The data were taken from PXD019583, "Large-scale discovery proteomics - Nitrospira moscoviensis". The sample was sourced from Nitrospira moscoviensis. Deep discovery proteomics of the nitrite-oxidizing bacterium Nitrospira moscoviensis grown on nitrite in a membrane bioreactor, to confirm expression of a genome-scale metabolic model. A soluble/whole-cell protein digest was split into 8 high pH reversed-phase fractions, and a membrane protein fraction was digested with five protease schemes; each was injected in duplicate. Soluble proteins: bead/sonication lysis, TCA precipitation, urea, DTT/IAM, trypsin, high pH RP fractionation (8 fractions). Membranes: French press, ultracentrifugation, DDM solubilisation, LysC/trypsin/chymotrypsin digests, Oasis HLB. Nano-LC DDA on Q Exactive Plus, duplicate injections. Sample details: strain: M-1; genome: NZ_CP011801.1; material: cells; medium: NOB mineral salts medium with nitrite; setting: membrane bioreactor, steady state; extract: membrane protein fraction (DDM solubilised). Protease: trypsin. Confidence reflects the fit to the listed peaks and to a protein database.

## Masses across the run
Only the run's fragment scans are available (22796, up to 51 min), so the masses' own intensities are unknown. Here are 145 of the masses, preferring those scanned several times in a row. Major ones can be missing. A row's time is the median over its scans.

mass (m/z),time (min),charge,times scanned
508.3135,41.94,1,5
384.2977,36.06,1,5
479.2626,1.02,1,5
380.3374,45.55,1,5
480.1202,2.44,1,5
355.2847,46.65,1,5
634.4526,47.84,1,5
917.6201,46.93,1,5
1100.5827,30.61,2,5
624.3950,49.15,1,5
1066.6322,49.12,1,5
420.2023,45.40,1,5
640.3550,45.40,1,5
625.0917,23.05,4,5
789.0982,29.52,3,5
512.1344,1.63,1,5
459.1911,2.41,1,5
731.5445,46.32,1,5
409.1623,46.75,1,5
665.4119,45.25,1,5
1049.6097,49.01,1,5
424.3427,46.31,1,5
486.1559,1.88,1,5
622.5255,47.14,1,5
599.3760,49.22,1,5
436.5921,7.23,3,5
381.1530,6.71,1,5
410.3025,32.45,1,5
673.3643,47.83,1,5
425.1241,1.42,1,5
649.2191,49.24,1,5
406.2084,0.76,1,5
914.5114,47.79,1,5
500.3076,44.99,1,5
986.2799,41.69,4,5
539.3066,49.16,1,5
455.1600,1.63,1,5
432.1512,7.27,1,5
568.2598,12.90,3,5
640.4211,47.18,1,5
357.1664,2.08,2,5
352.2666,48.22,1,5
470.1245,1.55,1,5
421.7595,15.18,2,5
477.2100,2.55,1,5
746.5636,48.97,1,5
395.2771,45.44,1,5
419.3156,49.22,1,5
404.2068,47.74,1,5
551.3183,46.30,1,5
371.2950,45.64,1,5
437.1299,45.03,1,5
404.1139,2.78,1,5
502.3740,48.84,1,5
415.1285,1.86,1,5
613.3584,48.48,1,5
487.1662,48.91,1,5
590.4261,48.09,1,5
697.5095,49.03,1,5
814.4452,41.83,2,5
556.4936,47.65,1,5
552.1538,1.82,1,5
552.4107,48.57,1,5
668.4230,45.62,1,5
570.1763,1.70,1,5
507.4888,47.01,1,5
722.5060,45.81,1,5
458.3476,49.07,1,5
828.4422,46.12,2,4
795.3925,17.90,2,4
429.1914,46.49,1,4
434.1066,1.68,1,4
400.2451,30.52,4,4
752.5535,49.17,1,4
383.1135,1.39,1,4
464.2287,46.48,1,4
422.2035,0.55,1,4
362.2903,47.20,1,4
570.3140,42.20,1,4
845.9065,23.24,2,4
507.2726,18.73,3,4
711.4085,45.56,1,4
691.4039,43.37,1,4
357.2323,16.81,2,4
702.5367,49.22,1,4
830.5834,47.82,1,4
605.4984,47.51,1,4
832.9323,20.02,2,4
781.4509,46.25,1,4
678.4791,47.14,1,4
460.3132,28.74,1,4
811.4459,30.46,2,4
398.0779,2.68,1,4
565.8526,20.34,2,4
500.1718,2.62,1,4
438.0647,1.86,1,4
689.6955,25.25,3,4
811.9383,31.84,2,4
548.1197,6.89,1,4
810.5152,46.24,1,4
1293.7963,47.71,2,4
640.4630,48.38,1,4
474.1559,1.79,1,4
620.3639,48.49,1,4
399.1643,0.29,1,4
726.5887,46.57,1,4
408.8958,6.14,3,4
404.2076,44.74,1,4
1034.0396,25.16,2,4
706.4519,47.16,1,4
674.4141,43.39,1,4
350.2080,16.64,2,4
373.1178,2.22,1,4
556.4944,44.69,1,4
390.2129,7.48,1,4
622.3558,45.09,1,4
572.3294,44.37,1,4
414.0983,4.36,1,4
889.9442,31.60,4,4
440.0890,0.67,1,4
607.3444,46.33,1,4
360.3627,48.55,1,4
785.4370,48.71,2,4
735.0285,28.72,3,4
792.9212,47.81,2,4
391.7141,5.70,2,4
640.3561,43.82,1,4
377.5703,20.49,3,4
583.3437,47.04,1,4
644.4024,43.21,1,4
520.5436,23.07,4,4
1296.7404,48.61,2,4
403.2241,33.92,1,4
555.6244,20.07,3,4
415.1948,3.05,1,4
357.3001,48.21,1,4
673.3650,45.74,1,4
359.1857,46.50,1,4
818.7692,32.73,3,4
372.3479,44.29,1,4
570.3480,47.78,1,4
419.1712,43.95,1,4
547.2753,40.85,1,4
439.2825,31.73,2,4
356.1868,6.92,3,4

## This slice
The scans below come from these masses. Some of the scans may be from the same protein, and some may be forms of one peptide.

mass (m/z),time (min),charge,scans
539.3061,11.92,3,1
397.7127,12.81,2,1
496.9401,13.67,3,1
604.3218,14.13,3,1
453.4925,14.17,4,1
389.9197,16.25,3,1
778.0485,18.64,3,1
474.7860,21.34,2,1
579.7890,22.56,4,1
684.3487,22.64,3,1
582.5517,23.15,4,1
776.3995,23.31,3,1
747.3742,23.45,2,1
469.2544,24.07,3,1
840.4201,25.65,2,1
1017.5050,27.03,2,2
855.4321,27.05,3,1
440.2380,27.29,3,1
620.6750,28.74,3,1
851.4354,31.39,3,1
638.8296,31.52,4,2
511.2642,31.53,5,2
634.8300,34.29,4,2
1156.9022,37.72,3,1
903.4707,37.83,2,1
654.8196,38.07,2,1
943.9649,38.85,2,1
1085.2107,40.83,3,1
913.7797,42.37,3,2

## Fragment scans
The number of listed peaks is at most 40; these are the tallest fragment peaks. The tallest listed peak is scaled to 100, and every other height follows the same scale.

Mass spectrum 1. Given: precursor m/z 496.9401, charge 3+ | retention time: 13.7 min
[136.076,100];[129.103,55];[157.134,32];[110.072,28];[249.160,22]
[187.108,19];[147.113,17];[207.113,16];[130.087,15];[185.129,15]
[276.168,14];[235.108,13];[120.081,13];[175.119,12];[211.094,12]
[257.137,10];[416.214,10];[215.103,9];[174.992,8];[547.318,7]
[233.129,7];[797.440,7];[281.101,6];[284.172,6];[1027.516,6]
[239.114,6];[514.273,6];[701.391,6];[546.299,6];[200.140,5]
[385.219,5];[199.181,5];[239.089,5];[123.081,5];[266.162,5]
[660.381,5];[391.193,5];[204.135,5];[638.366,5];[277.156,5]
Best match: IAYLTEHFKTHK as its M+1 isotope
Conf.: 99%
Peak labels: 147.113 y1 | 284.172 y2 | 385.219 y3 | 660.381 y5 | 797.440 y6 | 514.273 y8++ | 185.129 b2 | 129.103 y1-H2O | 130.087 y1-NH3 | 266.162 y2-H2O | 157.134 a2 | 207.113 int(AY-CO) | 235.108 int(AY) | 239.114 int(TH) | 249.160 int(YL-CO) | 277.156 int(YL) | 110.072 imm H | 120.081 imm F | 136.076 imm Y

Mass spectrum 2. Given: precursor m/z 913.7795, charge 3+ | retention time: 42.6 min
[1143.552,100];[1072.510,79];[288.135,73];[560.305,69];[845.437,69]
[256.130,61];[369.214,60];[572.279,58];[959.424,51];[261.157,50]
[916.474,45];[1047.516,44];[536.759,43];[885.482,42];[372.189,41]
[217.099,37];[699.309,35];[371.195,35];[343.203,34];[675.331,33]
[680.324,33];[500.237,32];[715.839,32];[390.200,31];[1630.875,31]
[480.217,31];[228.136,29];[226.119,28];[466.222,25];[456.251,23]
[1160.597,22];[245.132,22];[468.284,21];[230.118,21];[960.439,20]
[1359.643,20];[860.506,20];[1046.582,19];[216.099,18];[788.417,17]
Best match: FPDPGANPYLAFSAMLMAGLDGIENK
Conf.: 95%
Peak labels: 261.157 y2 | 390.200 y3 | 560.305 y5 | 675.331 y6 | 788.417 y7 | 845.437 y8 | 916.474 y9 | 1047.516 y10 | 1160.597 y11 | 245.132 b2 | 699.309 b7 | 959.424 b9 | 1072.510 b10 | 1143.552 b11 | 372.189 y3-H2O | 1359.643 b13-H2O | 226.119 int(PGA)

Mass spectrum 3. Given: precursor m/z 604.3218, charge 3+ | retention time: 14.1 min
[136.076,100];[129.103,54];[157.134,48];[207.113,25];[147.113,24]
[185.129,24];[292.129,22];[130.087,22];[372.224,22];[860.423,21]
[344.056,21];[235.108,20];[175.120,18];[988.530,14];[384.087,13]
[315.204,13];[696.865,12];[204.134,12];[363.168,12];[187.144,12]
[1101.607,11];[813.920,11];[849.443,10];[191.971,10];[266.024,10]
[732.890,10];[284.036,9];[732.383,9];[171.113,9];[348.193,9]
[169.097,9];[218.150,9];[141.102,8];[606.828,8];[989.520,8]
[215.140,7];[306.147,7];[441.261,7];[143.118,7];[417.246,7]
Best match: LAYAYQLKGDRDQAAK
Conf.: 99%
Peak labels: 147.113 y1 | 218.150 y2 | 417.246 y4 | 860.423 y8 | 988.530 y9 | 1101.607 y10 | 696.865 y12++ | 732.383 y13++ | 813.920 y14++ | 849.443 y15++ | 185.129 b2 | 348.193 b3 | 129.103 y1-H2O | 130.087 y1-NH3 | 606.828 y11-NH3++ | 157.134 a2 | 207.113 int(AY-CO) | 235.108 int(AY) | 292.129 int(YQ) | 306.147 int(AYA) | 363.168 int(AYQ) | 136.076 imm Y | 732.890 y13++ 13C

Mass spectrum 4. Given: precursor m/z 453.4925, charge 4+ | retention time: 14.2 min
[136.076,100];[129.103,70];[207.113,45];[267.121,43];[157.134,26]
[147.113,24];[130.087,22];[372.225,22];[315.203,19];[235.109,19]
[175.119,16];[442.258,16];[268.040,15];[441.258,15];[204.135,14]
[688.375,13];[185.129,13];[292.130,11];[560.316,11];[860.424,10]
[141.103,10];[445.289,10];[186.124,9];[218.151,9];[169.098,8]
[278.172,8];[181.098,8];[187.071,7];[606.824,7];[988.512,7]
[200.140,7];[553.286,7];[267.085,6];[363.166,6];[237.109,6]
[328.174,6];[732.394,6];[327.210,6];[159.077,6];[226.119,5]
Same neutral mass as scan 3, at another charge and at about the same time. Recurring here: scan 3's b2, y1, y2, y8 and y9.
Best match: LAYAYQLKGDRDQAAK
Conf.: 90%
Peak labels: 147.113 y1 | 218.151 y2 | 688.375 y6 | 860.424 y8 | 988.512 y9 | 185.129 b2 | 129.103 y1-H2O | 130.087 y1-NH3 | 200.140 y2-H2O | 606.824 y11-NH3++ | 553.286 b10-H2O++ | 157.134 a2 | 363.166 int(AYQ) | 136.076 imm Y

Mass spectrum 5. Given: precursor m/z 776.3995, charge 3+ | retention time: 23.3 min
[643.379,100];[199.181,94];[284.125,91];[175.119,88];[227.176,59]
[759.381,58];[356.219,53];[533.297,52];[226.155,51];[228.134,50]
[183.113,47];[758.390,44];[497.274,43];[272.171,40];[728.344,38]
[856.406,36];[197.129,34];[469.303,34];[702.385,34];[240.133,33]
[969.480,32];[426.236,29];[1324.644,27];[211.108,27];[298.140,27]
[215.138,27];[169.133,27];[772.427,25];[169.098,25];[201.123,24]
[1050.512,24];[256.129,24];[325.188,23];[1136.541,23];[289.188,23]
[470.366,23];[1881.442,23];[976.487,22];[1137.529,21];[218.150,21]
Best match: INPGEPAEKDLYDLEPKEAAK
Conf.: 90%
Peak labels: 218.150 y2 | 289.188 y3 | 643.379 y6 | 772.427 y7 | 228.134 b2 | 325.188 b3 | 201.123 y2-NH3 | 211.108 b2-NH3 | 284.125 int(PGE) | 298.140 int(EPA) | 426.236 int(PAEK) | 497.274 int(PKEAA)

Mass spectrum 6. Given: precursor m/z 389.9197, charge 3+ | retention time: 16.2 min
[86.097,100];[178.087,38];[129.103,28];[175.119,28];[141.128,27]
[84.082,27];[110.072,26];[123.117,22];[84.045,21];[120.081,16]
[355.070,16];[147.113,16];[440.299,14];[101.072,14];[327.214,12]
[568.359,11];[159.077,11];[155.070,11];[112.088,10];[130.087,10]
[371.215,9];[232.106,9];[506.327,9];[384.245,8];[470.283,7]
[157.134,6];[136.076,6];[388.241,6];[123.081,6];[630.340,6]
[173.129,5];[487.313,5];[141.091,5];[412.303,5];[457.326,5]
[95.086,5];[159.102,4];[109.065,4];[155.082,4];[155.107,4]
Best match: RGLLQLVGRR
Conf.: 99%
Peak labels: 175.119 y1 | 388.241 y3 | 487.313 y4 | 506.327 y9++ | 327.214 b3 | 440.299 b4 | 568.359 b5 | 371.215 y3-NH3 | 470.283 y4-NH3 | 155.107 b3-H2O++ | 412.303 a4 | 384.245 precursor-NH3+++ | 84.045 imm Q-NH3 | 86.097 imm L/I | 101.072 imm Q | 112.088 imm R-NH3

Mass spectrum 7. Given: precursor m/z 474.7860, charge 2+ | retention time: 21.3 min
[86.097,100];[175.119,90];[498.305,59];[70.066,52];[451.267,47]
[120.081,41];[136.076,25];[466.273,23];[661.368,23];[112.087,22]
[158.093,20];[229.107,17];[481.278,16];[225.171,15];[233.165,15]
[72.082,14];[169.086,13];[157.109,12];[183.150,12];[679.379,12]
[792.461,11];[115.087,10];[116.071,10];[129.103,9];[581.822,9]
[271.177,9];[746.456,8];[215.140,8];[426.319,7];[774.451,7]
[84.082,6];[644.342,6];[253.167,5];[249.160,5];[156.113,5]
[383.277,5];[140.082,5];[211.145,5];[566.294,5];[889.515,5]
Best match: RLLDYLR
Conf.: 99%
Peak labels: 175.119 y1 | 451.267 y3 | 566.294 y4 | 679.379 y5 | 792.461 y6 | 383.277 b3 | 498.305 b4 | 661.368 b5 | 774.451 b6 | 157.109 y1-H2O | 158.093 y1-NH3 | 271.177 y2-NH3 | 253.167 b2-NH3 | 481.278 b4-NH3 | 644.342 b5-NH3 | 746.456 a6 | 466.273 precursor-NH3++ | 86.097 imm L/I | 112.087 imm R-NH3 | 136.076 imm Y

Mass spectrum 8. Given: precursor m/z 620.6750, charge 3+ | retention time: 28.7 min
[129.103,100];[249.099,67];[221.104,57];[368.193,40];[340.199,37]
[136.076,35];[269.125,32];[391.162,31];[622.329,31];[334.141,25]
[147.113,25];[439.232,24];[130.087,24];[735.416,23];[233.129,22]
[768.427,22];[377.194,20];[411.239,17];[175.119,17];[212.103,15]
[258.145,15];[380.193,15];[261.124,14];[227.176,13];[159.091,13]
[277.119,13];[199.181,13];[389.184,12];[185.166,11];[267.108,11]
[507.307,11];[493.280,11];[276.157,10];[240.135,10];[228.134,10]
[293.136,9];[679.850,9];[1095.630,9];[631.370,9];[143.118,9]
Best match: (pyro)-QHKPYQTLIHELLEK
Conf.: 99%
Peak labels: 147.113 y1 | 276.157 y2 | 631.370 y5 | 768.427 y6 | 249.099 b2 | 377.194 b3 | 679.850 b11++ | 129.103 y1-H2O | 130.087 y1-NH3 | 258.145 y2-H2O | 221.104 a2 | 380.193 int(IHE) | 389.184 int(PYQ) | 493.280 int(LIHE) | 136.076 imm Y

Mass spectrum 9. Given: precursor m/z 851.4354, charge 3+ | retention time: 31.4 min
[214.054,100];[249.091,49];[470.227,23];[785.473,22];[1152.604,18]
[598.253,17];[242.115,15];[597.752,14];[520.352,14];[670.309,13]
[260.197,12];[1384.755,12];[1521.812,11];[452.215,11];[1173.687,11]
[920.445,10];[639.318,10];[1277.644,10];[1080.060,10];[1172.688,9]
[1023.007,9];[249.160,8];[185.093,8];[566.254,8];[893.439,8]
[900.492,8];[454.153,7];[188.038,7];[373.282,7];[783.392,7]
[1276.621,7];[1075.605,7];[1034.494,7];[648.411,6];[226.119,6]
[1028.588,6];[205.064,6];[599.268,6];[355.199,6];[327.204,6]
Best match: TM(ox)PGSLDEALHNLEKDHQFLLK
Conf.: 90%
Peak labels: 260.197 y2 | 373.282 y3 | 520.352 y4 | 648.411 y5 | 785.473 y6 | 900.492 y7 | 1028.588 y8 | 1384.755 y11 | 1521.812 y12 | 1152.604 y20++ | 249.091 b2 | 185.093 b2-CH4SO | 242.115 int(PGS) | 355.199 int(PGSL) | 470.227 int(PGSLD) | 599.268 int(PGSLDE)

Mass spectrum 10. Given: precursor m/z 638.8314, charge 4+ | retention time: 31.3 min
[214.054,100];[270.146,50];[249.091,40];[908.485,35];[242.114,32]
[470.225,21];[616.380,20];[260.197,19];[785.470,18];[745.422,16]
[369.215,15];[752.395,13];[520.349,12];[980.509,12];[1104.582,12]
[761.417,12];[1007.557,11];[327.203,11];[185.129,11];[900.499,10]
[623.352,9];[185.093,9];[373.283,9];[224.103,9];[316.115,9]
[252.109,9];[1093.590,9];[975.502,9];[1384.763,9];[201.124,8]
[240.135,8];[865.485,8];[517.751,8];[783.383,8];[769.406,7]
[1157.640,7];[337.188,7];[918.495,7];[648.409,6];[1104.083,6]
The same neutral mass as scan 9, at another charge and at about the same time. Recurring here: that scan's b2, y2, y3, y4, y5, y6, y7 and y11.
Best match: TM(ox)PGSLDEALHNLEKDHQFLLK
Conf.: 90%
Peak labels: 260.197 y2 | 373.283 y3 | 520.349 y4 | 648.409 y5 | 785.470 y6 | 900.499 y7 | 1157.640 y9 | 1384.763 y11 | 761.417 y12++ | 975.502 y16++ | 1104.083 y19++ | 249.091 b2 | 185.093 b2-CH4SO | 224.103 int(PGS-H2O) | 242.114 int(PGS) | 316.115 int(DEA) | 470.225 int(PGSLD) | 1104.582 y19++ 13C
Likely interfering peptide: LALDLEIATYR, charge 2, m/z 639.36; its peaks: 185.129 b2 | 623.352 y5 | 752.395 y6 | 865.485 y7 | 980.509 y8 | 1093.590 y9

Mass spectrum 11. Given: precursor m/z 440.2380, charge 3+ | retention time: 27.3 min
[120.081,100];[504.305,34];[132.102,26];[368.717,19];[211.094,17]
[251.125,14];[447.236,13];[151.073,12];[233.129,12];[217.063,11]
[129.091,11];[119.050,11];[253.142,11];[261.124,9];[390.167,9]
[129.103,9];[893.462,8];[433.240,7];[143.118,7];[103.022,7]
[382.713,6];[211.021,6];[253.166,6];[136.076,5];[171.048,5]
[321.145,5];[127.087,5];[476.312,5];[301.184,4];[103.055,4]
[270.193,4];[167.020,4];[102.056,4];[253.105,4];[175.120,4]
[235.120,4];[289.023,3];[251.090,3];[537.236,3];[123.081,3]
Best match: LRPHPYEFFL
Conf.: 99%
Peak labels: 132.102 y1 | 270.193 b2 | 504.305 b4 | 301.184 b5++ | 382.713 b6++ | 893.462 b7 | 447.236 b7++ | 253.166 b2-NH3 | 127.087 b2-NH3++ | 175.120 b3-H2O++ | 476.312 a4 | 233.129 int(PY-CO) | 235.120 int(PH) | 261.124 int(PY) | 390.167 int(PYE) | 537.236 int(PYEF) | 102.056 imm E | 120.081 imm F | 136.076 imm Y

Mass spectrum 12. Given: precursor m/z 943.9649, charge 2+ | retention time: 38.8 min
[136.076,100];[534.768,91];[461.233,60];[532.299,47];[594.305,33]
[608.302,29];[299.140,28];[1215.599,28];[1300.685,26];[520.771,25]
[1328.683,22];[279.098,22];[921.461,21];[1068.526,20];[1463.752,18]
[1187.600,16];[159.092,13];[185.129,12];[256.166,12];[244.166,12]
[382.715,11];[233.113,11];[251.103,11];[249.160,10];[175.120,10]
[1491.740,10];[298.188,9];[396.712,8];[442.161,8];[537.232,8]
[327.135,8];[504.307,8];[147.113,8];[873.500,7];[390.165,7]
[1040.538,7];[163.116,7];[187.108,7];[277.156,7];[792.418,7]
Best match: (fo)-LRPHPYEFFLYYDV
Conf.: 85%
Peak labels: 233.113 y2 | 298.188 b2 | 532.299 b4 | 792.418 b6 | 921.461 b7 | 461.233 b7++ | 1068.526 b8 | 534.768 b8++ | 1215.599 b9 | 608.302 b9++ | 1328.683 b10 | 1491.740 b11 | 504.307 a4 | 1040.538 a8 | 1187.600 a9 | 1300.685 a10 | 1463.752 a11 | 249.160 int(LY-CO) | 251.103 int(YD-CO) | 277.156 int(LY) | 279.098 int(YD) | 299.140 int(YY-CO) | 327.135 int(YY) | 390.165 int(PYE) | 442.161 int(YYD) | 537.232 int(PYEF) | 136.076 imm Y

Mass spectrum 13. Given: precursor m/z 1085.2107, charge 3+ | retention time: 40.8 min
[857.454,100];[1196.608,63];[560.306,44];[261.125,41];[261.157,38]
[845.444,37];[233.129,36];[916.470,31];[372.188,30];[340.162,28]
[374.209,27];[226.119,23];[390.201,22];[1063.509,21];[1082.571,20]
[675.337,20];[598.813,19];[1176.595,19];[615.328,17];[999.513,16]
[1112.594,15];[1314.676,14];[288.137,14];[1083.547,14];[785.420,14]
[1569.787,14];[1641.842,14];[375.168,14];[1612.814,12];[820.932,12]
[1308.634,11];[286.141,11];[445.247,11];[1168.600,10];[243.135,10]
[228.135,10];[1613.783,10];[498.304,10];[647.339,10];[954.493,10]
Best match: IEVRFPDPGANPYLAFSAMLM(ox)AGLDGIENK as its M+1 isotope
Conf.: 99%
Peak labels: 261.157 y2 | 390.201 y3 | 560.306 y5 | 675.337 y6 | 845.444 y8 | 916.470 y9 | 1063.509 y10 | 1176.595 y11 | 243.135 b2 | 498.304 b4 | 857.454 b7 | 954.493 b8 | 1082.571 b10 | 1196.608 b11 | 598.813 b11++ | 647.339 b12++ | 1569.787 b14 | 785.420 b14++ | 820.932 b15++ | 372.188 y3-H2O | 999.513 y10-CH4SO | 1112.594 y11-CH4SO | 1314.676 y13-CH4SO | 226.119 int(PGA) | 233.129 int(PY-CO) | 261.125 int(PY) | 286.141 int(GLD) | 340.162 int(PGAN) | 374.209 int(PYL) | 375.168 int(NPY) | 445.247 int(PYLA)

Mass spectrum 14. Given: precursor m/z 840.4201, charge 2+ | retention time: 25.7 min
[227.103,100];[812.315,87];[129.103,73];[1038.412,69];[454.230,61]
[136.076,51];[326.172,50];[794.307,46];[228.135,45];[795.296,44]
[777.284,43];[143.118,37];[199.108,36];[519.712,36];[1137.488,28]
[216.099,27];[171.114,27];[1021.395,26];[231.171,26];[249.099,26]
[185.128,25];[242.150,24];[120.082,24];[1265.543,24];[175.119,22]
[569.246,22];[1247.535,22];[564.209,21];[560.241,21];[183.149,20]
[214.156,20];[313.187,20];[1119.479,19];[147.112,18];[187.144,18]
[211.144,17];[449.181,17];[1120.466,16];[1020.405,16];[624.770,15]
Best match: QHEADSGSPEVQIAVL
Conf.: 90%
Peak labels: 231.171 y2 | 812.315 b8 | 1038.412 b10 | 519.712 b10++ | 1137.488 b11 | 569.246 b11++ | 1265.543 b12 | 249.099 b2-NH3 | 449.181 b4-NH3 | 564.209 b5-NH3 | 794.307 b8-H2O | 795.296 b8-NH3 | 1020.405 b10-H2O | 1021.395 b10-NH3 | 1119.479 b11-H2O | 1120.466 b11-NH3 | 560.241 b11-H2O++ | 1247.535 b12-H2O | 143.118 int(AV-CO) | 171.114 int(AV) | 185.128 int(IA) | 199.108 int(PE-CO) | 214.156 int(QI-CO) | 227.103 int(PE) | 228.135 int(VQ) | 242.150 int(QI) | 313.187 int(QIA) | 326.172 int(PEV) | 454.230 int(PEVQ)

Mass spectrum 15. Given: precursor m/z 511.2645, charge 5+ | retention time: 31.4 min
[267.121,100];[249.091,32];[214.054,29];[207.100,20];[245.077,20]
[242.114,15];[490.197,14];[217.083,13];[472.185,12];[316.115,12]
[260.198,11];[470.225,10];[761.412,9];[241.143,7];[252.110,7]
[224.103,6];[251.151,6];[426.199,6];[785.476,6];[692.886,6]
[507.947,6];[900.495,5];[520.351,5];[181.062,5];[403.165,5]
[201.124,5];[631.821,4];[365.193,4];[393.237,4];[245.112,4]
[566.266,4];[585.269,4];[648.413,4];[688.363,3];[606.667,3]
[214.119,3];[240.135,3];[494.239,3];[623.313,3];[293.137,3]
Same neutral mass as scan 9, at another charge and at about the same time. Recurring here: scan 9's b2, y2, y4, y5, y6 and y7.
Best match: TM(ox)PGSLDEALHNLEKDHQFLLK
Conf.: 90%
Peak labels: 260.198 y2 | 520.351 y4 | 648.413 y5 | 785.476 y6 | 393.237 y6++ | 900.495 y7 | 692.886 y11++ | 761.412 y12++ | 507.947 y12+++ | 688.363 y17+++ | 249.091 b2 | 403.165 b4 | 490.197 b5 | 426.199 b5-CH4SO | 472.185 b5-H2O | 585.269 b6-H2O | 224.103 int(PGS-H2O) | 242.114 int(PGS) | 316.115 int(DEA) | 365.193 int(LHN) | 470.225 int(PGSLD) | 494.239 int(HNLE)

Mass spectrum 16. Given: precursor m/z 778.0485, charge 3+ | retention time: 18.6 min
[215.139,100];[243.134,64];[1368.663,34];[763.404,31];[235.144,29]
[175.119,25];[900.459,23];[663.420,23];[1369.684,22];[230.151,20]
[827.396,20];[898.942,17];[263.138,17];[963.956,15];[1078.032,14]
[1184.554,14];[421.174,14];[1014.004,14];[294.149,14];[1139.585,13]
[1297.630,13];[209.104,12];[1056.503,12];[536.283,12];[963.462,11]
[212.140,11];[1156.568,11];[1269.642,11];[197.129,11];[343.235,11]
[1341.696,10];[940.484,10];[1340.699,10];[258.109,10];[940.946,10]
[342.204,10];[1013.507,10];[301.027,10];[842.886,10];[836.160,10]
Best match: LEESQSRPEGALAHYQELM(ox)K
Conf.: 90%
Peak labels: 294.149 y2 | 536.283 y4 | 827.396 y6 | 243.134 b2 | 1056.503 b9 | 1184.554 b11 | 1297.630 b12 | 1368.663 b13 | 898.942 b16++ | 963.462 b17++ | 230.151 y2-CH4SO | 343.235 y3-CH4SO | 763.404 y6-CH4SO | 900.459 y7-CH4SO | 215.139 a2 | 1156.568 a11 | 1269.642 a12 | 209.104 int(AH) | 258.109 int(QE) | 421.174 int(YQE) | 963.956 b17++ 13C

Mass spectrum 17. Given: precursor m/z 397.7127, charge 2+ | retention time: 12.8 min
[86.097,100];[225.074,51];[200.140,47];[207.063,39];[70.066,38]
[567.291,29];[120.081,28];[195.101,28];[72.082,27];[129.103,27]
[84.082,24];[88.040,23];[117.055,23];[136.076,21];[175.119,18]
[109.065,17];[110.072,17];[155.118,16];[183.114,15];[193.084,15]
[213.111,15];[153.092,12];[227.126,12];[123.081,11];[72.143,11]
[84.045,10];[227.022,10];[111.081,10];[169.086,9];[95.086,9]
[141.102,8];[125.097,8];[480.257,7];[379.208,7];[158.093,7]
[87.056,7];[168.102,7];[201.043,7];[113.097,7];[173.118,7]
Best match: NLSTFGR
Conf.: 95%
Peak labels: 175.119 y1 | 379.208 y3 | 480.257 y4 | 567.291 y5 | 158.093 y1-NH3 | 87.056 a1 | 200.140 a2 | 86.097 imm L/I | 120.081 imm F

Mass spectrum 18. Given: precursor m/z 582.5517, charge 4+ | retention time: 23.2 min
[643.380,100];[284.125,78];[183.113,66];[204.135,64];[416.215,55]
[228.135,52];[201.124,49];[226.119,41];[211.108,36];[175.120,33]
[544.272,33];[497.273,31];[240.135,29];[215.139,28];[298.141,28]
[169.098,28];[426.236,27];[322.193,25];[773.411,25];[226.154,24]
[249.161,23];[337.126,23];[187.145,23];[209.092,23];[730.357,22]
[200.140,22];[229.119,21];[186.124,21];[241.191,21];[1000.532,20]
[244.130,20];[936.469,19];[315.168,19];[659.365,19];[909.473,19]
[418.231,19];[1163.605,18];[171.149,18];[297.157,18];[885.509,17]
Best match: INPGEPAEKDLYDLEPKEAAK
Conf.: 90%
Peak labels: 418.231 y4 | 643.380 y6 | 322.193 y6++ | 885.509 y8 | 1000.532 y9 | 1163.605 y10 | 426.236 y11+++ | 228.135 b2 | 936.469 b9 | 201.124 y2-NH3 | 211.108 b2-NH3 | 200.140 a2 | 284.125 int(PGE) | 298.141 int(EPA) | 497.273 int(PKEAA)

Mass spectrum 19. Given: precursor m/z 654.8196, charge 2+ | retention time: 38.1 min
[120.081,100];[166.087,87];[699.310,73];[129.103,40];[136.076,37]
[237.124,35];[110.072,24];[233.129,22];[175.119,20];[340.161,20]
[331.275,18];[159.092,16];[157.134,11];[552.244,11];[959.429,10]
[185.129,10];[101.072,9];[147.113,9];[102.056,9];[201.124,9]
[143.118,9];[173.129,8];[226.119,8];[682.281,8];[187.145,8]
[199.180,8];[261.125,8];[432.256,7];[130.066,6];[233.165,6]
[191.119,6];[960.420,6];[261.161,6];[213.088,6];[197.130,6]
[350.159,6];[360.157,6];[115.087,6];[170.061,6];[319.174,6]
Best match: FPDPGANPYLAF
Conf.: 85%
Peak labels: 166.087 y1 | 237.124 y2 | 360.157 b3 | 699.310 b7 | 959.429 b9 | 682.281 b7-NH3 | 157.134 int(LA-CO) | 185.129 int(LA) | 213.088 int(PD) | 226.119 int(PGA) | 233.129 int(PY-CO) | 261.125 int(PY) | 340.161 int(PGAN) | 552.244 int(PDPGAN) | 120.081 imm F | 136.076 imm Y

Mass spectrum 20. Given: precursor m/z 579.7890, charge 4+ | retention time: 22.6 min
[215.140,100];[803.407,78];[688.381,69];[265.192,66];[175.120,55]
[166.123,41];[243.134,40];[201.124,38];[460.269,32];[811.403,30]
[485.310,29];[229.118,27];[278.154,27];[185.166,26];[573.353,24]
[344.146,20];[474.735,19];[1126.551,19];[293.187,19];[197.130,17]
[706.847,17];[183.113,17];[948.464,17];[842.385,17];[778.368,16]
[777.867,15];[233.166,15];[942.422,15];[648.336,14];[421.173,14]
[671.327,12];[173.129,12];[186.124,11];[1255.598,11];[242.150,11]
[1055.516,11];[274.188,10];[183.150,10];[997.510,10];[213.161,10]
Relative to scan 16, the neutral mass is about 16.00 Da lighter. Shared peaks include that scan's b2. Moved by the same mass: that scan's y2 to 278.154, y6 to 811.403.
Best match: LEESQSRPEGALAHYQELMK
Conf.: 90%
Peak labels: 278.154 y2 | 648.336 y5 | 811.403 y6 | 948.464 y7 | 474.735 y7++ | 243.134 b2 | 215.140 a2 | 242.150 int(GAL) | 421.173 int(YQE)

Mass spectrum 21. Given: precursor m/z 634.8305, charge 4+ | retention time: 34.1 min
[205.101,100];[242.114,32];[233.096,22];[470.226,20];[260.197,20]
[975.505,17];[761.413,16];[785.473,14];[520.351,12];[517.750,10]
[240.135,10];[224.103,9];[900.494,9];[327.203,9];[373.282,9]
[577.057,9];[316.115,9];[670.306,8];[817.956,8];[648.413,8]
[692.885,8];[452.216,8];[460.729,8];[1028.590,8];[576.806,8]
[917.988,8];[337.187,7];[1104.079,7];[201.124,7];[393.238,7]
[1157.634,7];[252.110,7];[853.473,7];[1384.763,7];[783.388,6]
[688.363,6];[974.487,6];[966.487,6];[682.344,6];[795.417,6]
Relative to scan 9, the neutral mass is about 15.99 Da lighter. Shared peaks include scan 9's y2, y3, y4, y5, y6, y7, y8 and y11. Moved by the same mass: that scan's b2 to 233.096.
Best match: TMPGSLDEALHNLEKDHQFLLK
Conf.: 99%
Peak labels: 260.197 y2 | 373.282 y3 | 520.351 y4 | 648.413 y5 | 785.473 y6 | 393.238 y6++ | 900.494 y7 | 1028.590 y8 | 1157.634 y9 | 1384.763 y11 | 692.885 y11++ | 761.413 y12++ | 817.956 y13++ | 853.473 y14++ | 917.988 y15++ | 975.505 y16++ | 688.363 y17+++ | 1104.079 y19++ | 576.806 y20++++ | 233.096 b2 | 205.101 a2 | 201.124 int(SL) | 224.103 int(PGS-H2O) | 242.114 int(PGS) | 252.110 int(HN) | 316.115 int(DEA) | 470.226 int(PGSLD) | 577.057 y20++++ 13C

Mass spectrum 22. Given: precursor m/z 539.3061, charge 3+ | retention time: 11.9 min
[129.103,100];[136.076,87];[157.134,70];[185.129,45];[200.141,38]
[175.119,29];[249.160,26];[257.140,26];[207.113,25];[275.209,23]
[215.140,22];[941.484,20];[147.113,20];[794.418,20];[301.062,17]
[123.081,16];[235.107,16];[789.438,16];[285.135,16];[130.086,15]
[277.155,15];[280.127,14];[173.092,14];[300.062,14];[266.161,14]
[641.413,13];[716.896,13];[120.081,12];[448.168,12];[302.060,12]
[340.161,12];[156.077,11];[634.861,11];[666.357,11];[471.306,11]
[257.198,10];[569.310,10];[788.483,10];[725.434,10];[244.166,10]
Best match: IAYLTEHFKTHKK
Conf.: 99%
Peak labels: 147.113 y1 | 275.209 y2 | 641.413 y5 | 788.483 y6 | 634.861 y10++ | 185.129 b2 | 129.103 y1-H2O | 130.086 y1-NH3 | 257.198 y2-H2O | 569.310 y9-H2O++ | 157.134 a2 | 120.081 imm F | 136.076 imm Y

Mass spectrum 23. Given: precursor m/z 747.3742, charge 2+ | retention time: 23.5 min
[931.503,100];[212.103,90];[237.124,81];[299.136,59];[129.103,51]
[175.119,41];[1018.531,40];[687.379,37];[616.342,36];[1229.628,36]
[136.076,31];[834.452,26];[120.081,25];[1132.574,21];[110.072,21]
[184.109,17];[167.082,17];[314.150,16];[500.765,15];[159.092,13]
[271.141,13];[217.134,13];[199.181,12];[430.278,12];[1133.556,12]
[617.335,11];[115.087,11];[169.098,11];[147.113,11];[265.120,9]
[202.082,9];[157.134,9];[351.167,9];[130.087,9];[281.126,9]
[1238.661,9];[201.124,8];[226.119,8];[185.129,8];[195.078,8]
Best match: TYPNSPFAGEAAIR
Conf.: 99%
Peak labels: 175.119 y1 | 430.278 y4 | 616.342 y6 | 687.379 y7 | 834.452 y8 | 931.503 y9 | 1018.531 y10 | 1132.574 y11 | 1229.628 y12 | 265.120 b2 | 500.765 y10-H2O++ | 237.124 a2 | 157.134 int(AI-CO) | 184.109 int(PN-CO) | 185.129 int(AI) | 202.082 int(NS) | 212.103 int(PN) | 281.126 int(PNS-H2O) | 299.136 int(PNS) | 120.081 imm F | 136.076 imm Y

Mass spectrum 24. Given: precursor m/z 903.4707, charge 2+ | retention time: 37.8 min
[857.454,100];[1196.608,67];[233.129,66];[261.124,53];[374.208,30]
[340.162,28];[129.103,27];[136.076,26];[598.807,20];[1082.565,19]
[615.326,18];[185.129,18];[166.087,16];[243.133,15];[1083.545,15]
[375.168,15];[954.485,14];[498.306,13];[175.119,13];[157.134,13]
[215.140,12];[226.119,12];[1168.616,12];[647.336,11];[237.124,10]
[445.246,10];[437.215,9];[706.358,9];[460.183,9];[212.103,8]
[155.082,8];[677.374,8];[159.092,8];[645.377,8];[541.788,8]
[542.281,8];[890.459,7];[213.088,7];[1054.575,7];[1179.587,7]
Against scan 19, the neutral mass is about 497.30 Da heavier. The peaks in common include scan 19's y1 and y2. Moved by the same mass: that scan's b3 to 857.454 (b7 here), b7 to 1196.608 (b11 here).
Best match: IEVRFPDPGANPYLAF
Conf.: 99%
Peak labels: 166.087 y1 | 237.124 y2 | 243.133 b2 | 498.306 b4 | 645.377 b5 | 857.454 b7 | 1082.565 b10 | 541.788 b10++ | 1196.608 b11 | 598.807 b11++ | 647.336 b12++ | 1179.587 b11-NH3 | 215.140 a2 | 1054.575 a10 | 1168.616 a11 | 155.082 int(PG) | 157.134 int(LA-CO) | 185.129 int(LA) | 212.103 int(NP) | 213.088 int(PD) | 226.119 int(PGA) | 233.129 int(PY-CO) | 261.124 int(PY) | 340.162 int(PGAN) | 374.208 int(PYL) | 375.168 int(NPY) | 437.215 int(PGANP) | 445.246 int(PYLA) | 136.076 imm Y

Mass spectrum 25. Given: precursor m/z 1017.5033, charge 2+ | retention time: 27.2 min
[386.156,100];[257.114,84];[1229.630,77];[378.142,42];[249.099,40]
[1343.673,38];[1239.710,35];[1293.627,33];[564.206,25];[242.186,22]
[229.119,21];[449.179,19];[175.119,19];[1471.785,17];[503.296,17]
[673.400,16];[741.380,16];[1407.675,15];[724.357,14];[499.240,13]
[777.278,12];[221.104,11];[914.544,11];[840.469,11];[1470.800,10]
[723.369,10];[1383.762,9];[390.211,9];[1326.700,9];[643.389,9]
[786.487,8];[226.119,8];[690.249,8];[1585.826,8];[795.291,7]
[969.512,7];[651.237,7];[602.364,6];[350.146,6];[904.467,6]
Best match: (pyro)-QHEADSGSPEVQIAVLTNR
Conf.: 99%
Peak labels: 175.119 y1 | 390.211 y3 | 503.296 y4 | 602.364 y5 | 673.400 y6 | 786.487 y7 | 914.544 y8 | 1239.710 y11 | 1383.762 y13 | 1470.800 y14 | 1585.826 y15 | 249.099 b2 | 378.142 b3 | 449.179 b4 | 564.206 b5 | 651.237 b6 | 795.291 b8 | 690.249 b7-H2O | 777.278 b8-H2O | 221.104 a2 | 350.146 a3

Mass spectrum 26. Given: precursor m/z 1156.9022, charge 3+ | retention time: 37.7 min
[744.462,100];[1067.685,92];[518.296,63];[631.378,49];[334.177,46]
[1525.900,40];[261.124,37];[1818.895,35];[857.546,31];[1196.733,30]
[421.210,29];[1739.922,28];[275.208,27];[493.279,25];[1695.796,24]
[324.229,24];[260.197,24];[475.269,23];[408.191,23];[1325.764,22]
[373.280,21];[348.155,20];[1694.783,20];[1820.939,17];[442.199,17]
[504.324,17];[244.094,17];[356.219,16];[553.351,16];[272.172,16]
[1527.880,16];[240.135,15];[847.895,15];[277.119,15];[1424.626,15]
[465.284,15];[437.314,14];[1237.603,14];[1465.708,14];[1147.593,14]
Best match: unidentified

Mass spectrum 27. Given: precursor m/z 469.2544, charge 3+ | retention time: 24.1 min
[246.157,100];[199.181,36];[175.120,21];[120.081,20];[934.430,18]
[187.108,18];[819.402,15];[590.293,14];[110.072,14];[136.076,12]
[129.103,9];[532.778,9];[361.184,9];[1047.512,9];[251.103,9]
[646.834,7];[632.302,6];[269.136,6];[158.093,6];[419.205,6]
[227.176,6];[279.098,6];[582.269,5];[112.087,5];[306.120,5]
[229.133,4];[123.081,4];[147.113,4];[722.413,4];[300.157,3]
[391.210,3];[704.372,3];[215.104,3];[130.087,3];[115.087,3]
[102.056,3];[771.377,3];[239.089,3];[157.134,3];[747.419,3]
Best match: LLDYLRGVDDAR
Conf.: 99%
Peak labels: 175.120 y1 | 246.157 y2 | 361.184 y3 | 632.302 y6 | 532.778 y9++ | 590.293 y10++ | 646.834 y11++ | 227.176 b2 | 158.093 y1-NH3 | 229.133 y2-NH3 | 771.377 y7-NH3 | 199.181 a2 | 187.108 int(VD-CO) | 215.104 int(VD) | 251.103 int(DY-CO) | 279.098 int(DY) | 112.087 imm R-NH3 | 136.076 imm Y

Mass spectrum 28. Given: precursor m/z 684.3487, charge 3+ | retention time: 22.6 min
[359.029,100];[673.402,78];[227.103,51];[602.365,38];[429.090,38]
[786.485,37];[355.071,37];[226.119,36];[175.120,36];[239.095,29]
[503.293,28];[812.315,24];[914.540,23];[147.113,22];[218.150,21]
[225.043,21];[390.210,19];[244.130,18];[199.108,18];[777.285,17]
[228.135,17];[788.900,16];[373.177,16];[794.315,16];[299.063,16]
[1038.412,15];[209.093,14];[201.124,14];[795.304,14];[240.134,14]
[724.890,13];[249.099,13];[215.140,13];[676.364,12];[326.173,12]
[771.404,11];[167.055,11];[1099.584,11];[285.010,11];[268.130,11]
Relative to scan 25, this peptide measures about 17.03 Da heavier. Shared peaks include that scan's y1, y3, y4, y5, y6, y7 and y8. Shifted by that mass: that scan's b8 to 812.315.
Best match: QHEADSGSPEVQIAVLTNR
Conf.: 99%
Peak labels: 175.120 y1 | 390.210 y3 | 503.293 y4 | 602.365 y5 | 673.402 y6 | 786.485 y7 | 914.540 y8 | 812.315 b8 | 1038.412 b10 | 249.099 b2-NH3 | 794.315 b8-H2O | 326.173 int(PEV)

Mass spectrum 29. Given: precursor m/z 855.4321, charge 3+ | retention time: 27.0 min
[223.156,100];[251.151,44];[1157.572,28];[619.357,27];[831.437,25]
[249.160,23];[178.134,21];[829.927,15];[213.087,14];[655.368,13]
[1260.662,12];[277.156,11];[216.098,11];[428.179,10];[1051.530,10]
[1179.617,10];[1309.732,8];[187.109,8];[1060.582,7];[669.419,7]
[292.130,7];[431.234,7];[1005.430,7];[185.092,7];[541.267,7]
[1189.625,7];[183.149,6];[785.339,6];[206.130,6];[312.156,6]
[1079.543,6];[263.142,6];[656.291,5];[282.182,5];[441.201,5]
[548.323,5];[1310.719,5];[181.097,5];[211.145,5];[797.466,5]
Best match: HIPDSQIDFSDIPEATEPQLRR
Conf.: 60%
Peak labels: 669.419 y5 | 1309.732 y11 | 655.368 y11++ | 829.927 y14++ | 1051.530 y18++ | 1157.572 y20++ | 251.151 b2 | 1179.617 y10-NH3 | 223.156 a2 | 183.149 int(IP-CO) | 185.092 int(PD-CO) | 211.145 int(IP) | 213.087 int(PD) | 216.098 int(SQ) | 428.179 int(PDSQ) | 541.267 int(PDSQI) | 656.291 int(PDSQID)

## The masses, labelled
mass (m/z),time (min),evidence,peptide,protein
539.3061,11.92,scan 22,IAYLTEHFKTHKK,rpsO
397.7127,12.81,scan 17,NLSTFGR,TniQ domain-containing protein (A0A0K2G7H6)
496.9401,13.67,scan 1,IAYLTEHFKTHK as its M+1 isotope,rpsO
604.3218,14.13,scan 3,LAYAYQLKGDRDQAAK,Uncharacterized protein (A0A0K2GGT6)
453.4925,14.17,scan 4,LAYAYQLKGDRDQAAK,Uncharacterized protein (A0A0K2GGT6)
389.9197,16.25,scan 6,RGLLQLVGRR,rpsO
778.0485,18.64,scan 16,LEESQSRPEGALAHYQELM(ox)K,Uncharacterized protein (A0A0K2GGT6)
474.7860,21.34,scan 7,RLLDYLR,rpsO
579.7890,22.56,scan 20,LEESQSRPEGALAHYQELMK,Uncharacterized protein (A0A0K2GGT6)
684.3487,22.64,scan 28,QHEADSGSPEVQIAVLTNR,rpsO
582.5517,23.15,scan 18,INPGEPAEKDLYDLEPKEAAK,glnA
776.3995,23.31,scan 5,INPGEPAEKDLYDLEPKEAAK,glnA
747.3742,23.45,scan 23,TYPNSPFAGEAAIR,Uncharacterized protein (A0A0K2GGT6)
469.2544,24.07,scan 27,LLDYLRGVDDAR,rpsO
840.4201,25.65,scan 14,QHEADSGSPEVQIAVL,rpsO
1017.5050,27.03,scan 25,(pyro)-QHEADSGSPEVQIAVLTNR,rpsO
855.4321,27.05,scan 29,HIPDSQIDFSDIPEATEPQLRR (uncertain),"Uncharacterized protein (A0A0K2G9U7), if the peptide is right"
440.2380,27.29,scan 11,LRPHPYEFFL,glnA
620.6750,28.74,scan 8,(pyro)-QHKPYQTLIHELLEK,Uncharacterized protein (A0A0K2G9U7)
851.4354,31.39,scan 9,TM(ox)PGSLDEALHNLEKDHQFLLK,glnA
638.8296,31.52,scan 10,TM(ox)PGSLDEALHNLEKDHQFLLK,glnA
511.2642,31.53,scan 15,TM(ox)PGSLDEALHNLEKDHQFLLK,glnA
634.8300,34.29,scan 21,TMPGSLDEALHNLEKDHQFLLK,glnA
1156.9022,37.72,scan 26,unknown,-
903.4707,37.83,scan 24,IEVRFPDPGANPYLAF,glnA
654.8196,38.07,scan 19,FPDPGANPYLAF,glnA
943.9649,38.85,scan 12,(fo)-LRPHPYEFFLYYDV,glnA
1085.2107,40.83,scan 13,IEVRFPDPGANPYLAFSAMLM(ox)AGLDGIENK as its M+1 isotope,glnA
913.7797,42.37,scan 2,FPDPGANPYLAFSAMLMAGLDGIENK,glnA

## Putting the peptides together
- Scans 1, 6, 7, 14, 22, 25, 27 and 28: 7 peptides of Small ribosomal subunit protein uS15 (rpsO, A0A0K2GIR7). These scans cover residues 17-48, 54-63 and 65-77 of its 89 residues.
- Scans 2, 5, 9, 10, 11, 12, 13, 15, 18, 19, 21 and 24: 8 peptides of Glutamine synthetase (glnA, A0A0K2G9R8). These scans cover residues 356-406, 409-430 and 456-469 of its 469 residues.
- Scans 3, 4, 16, 20 and 23: 3 peptides of Uncharacterized protein (NITMOv2_3779, A0A0K2GGT6). These scans cover residues 156-171 and 195-228 of its 256 residues.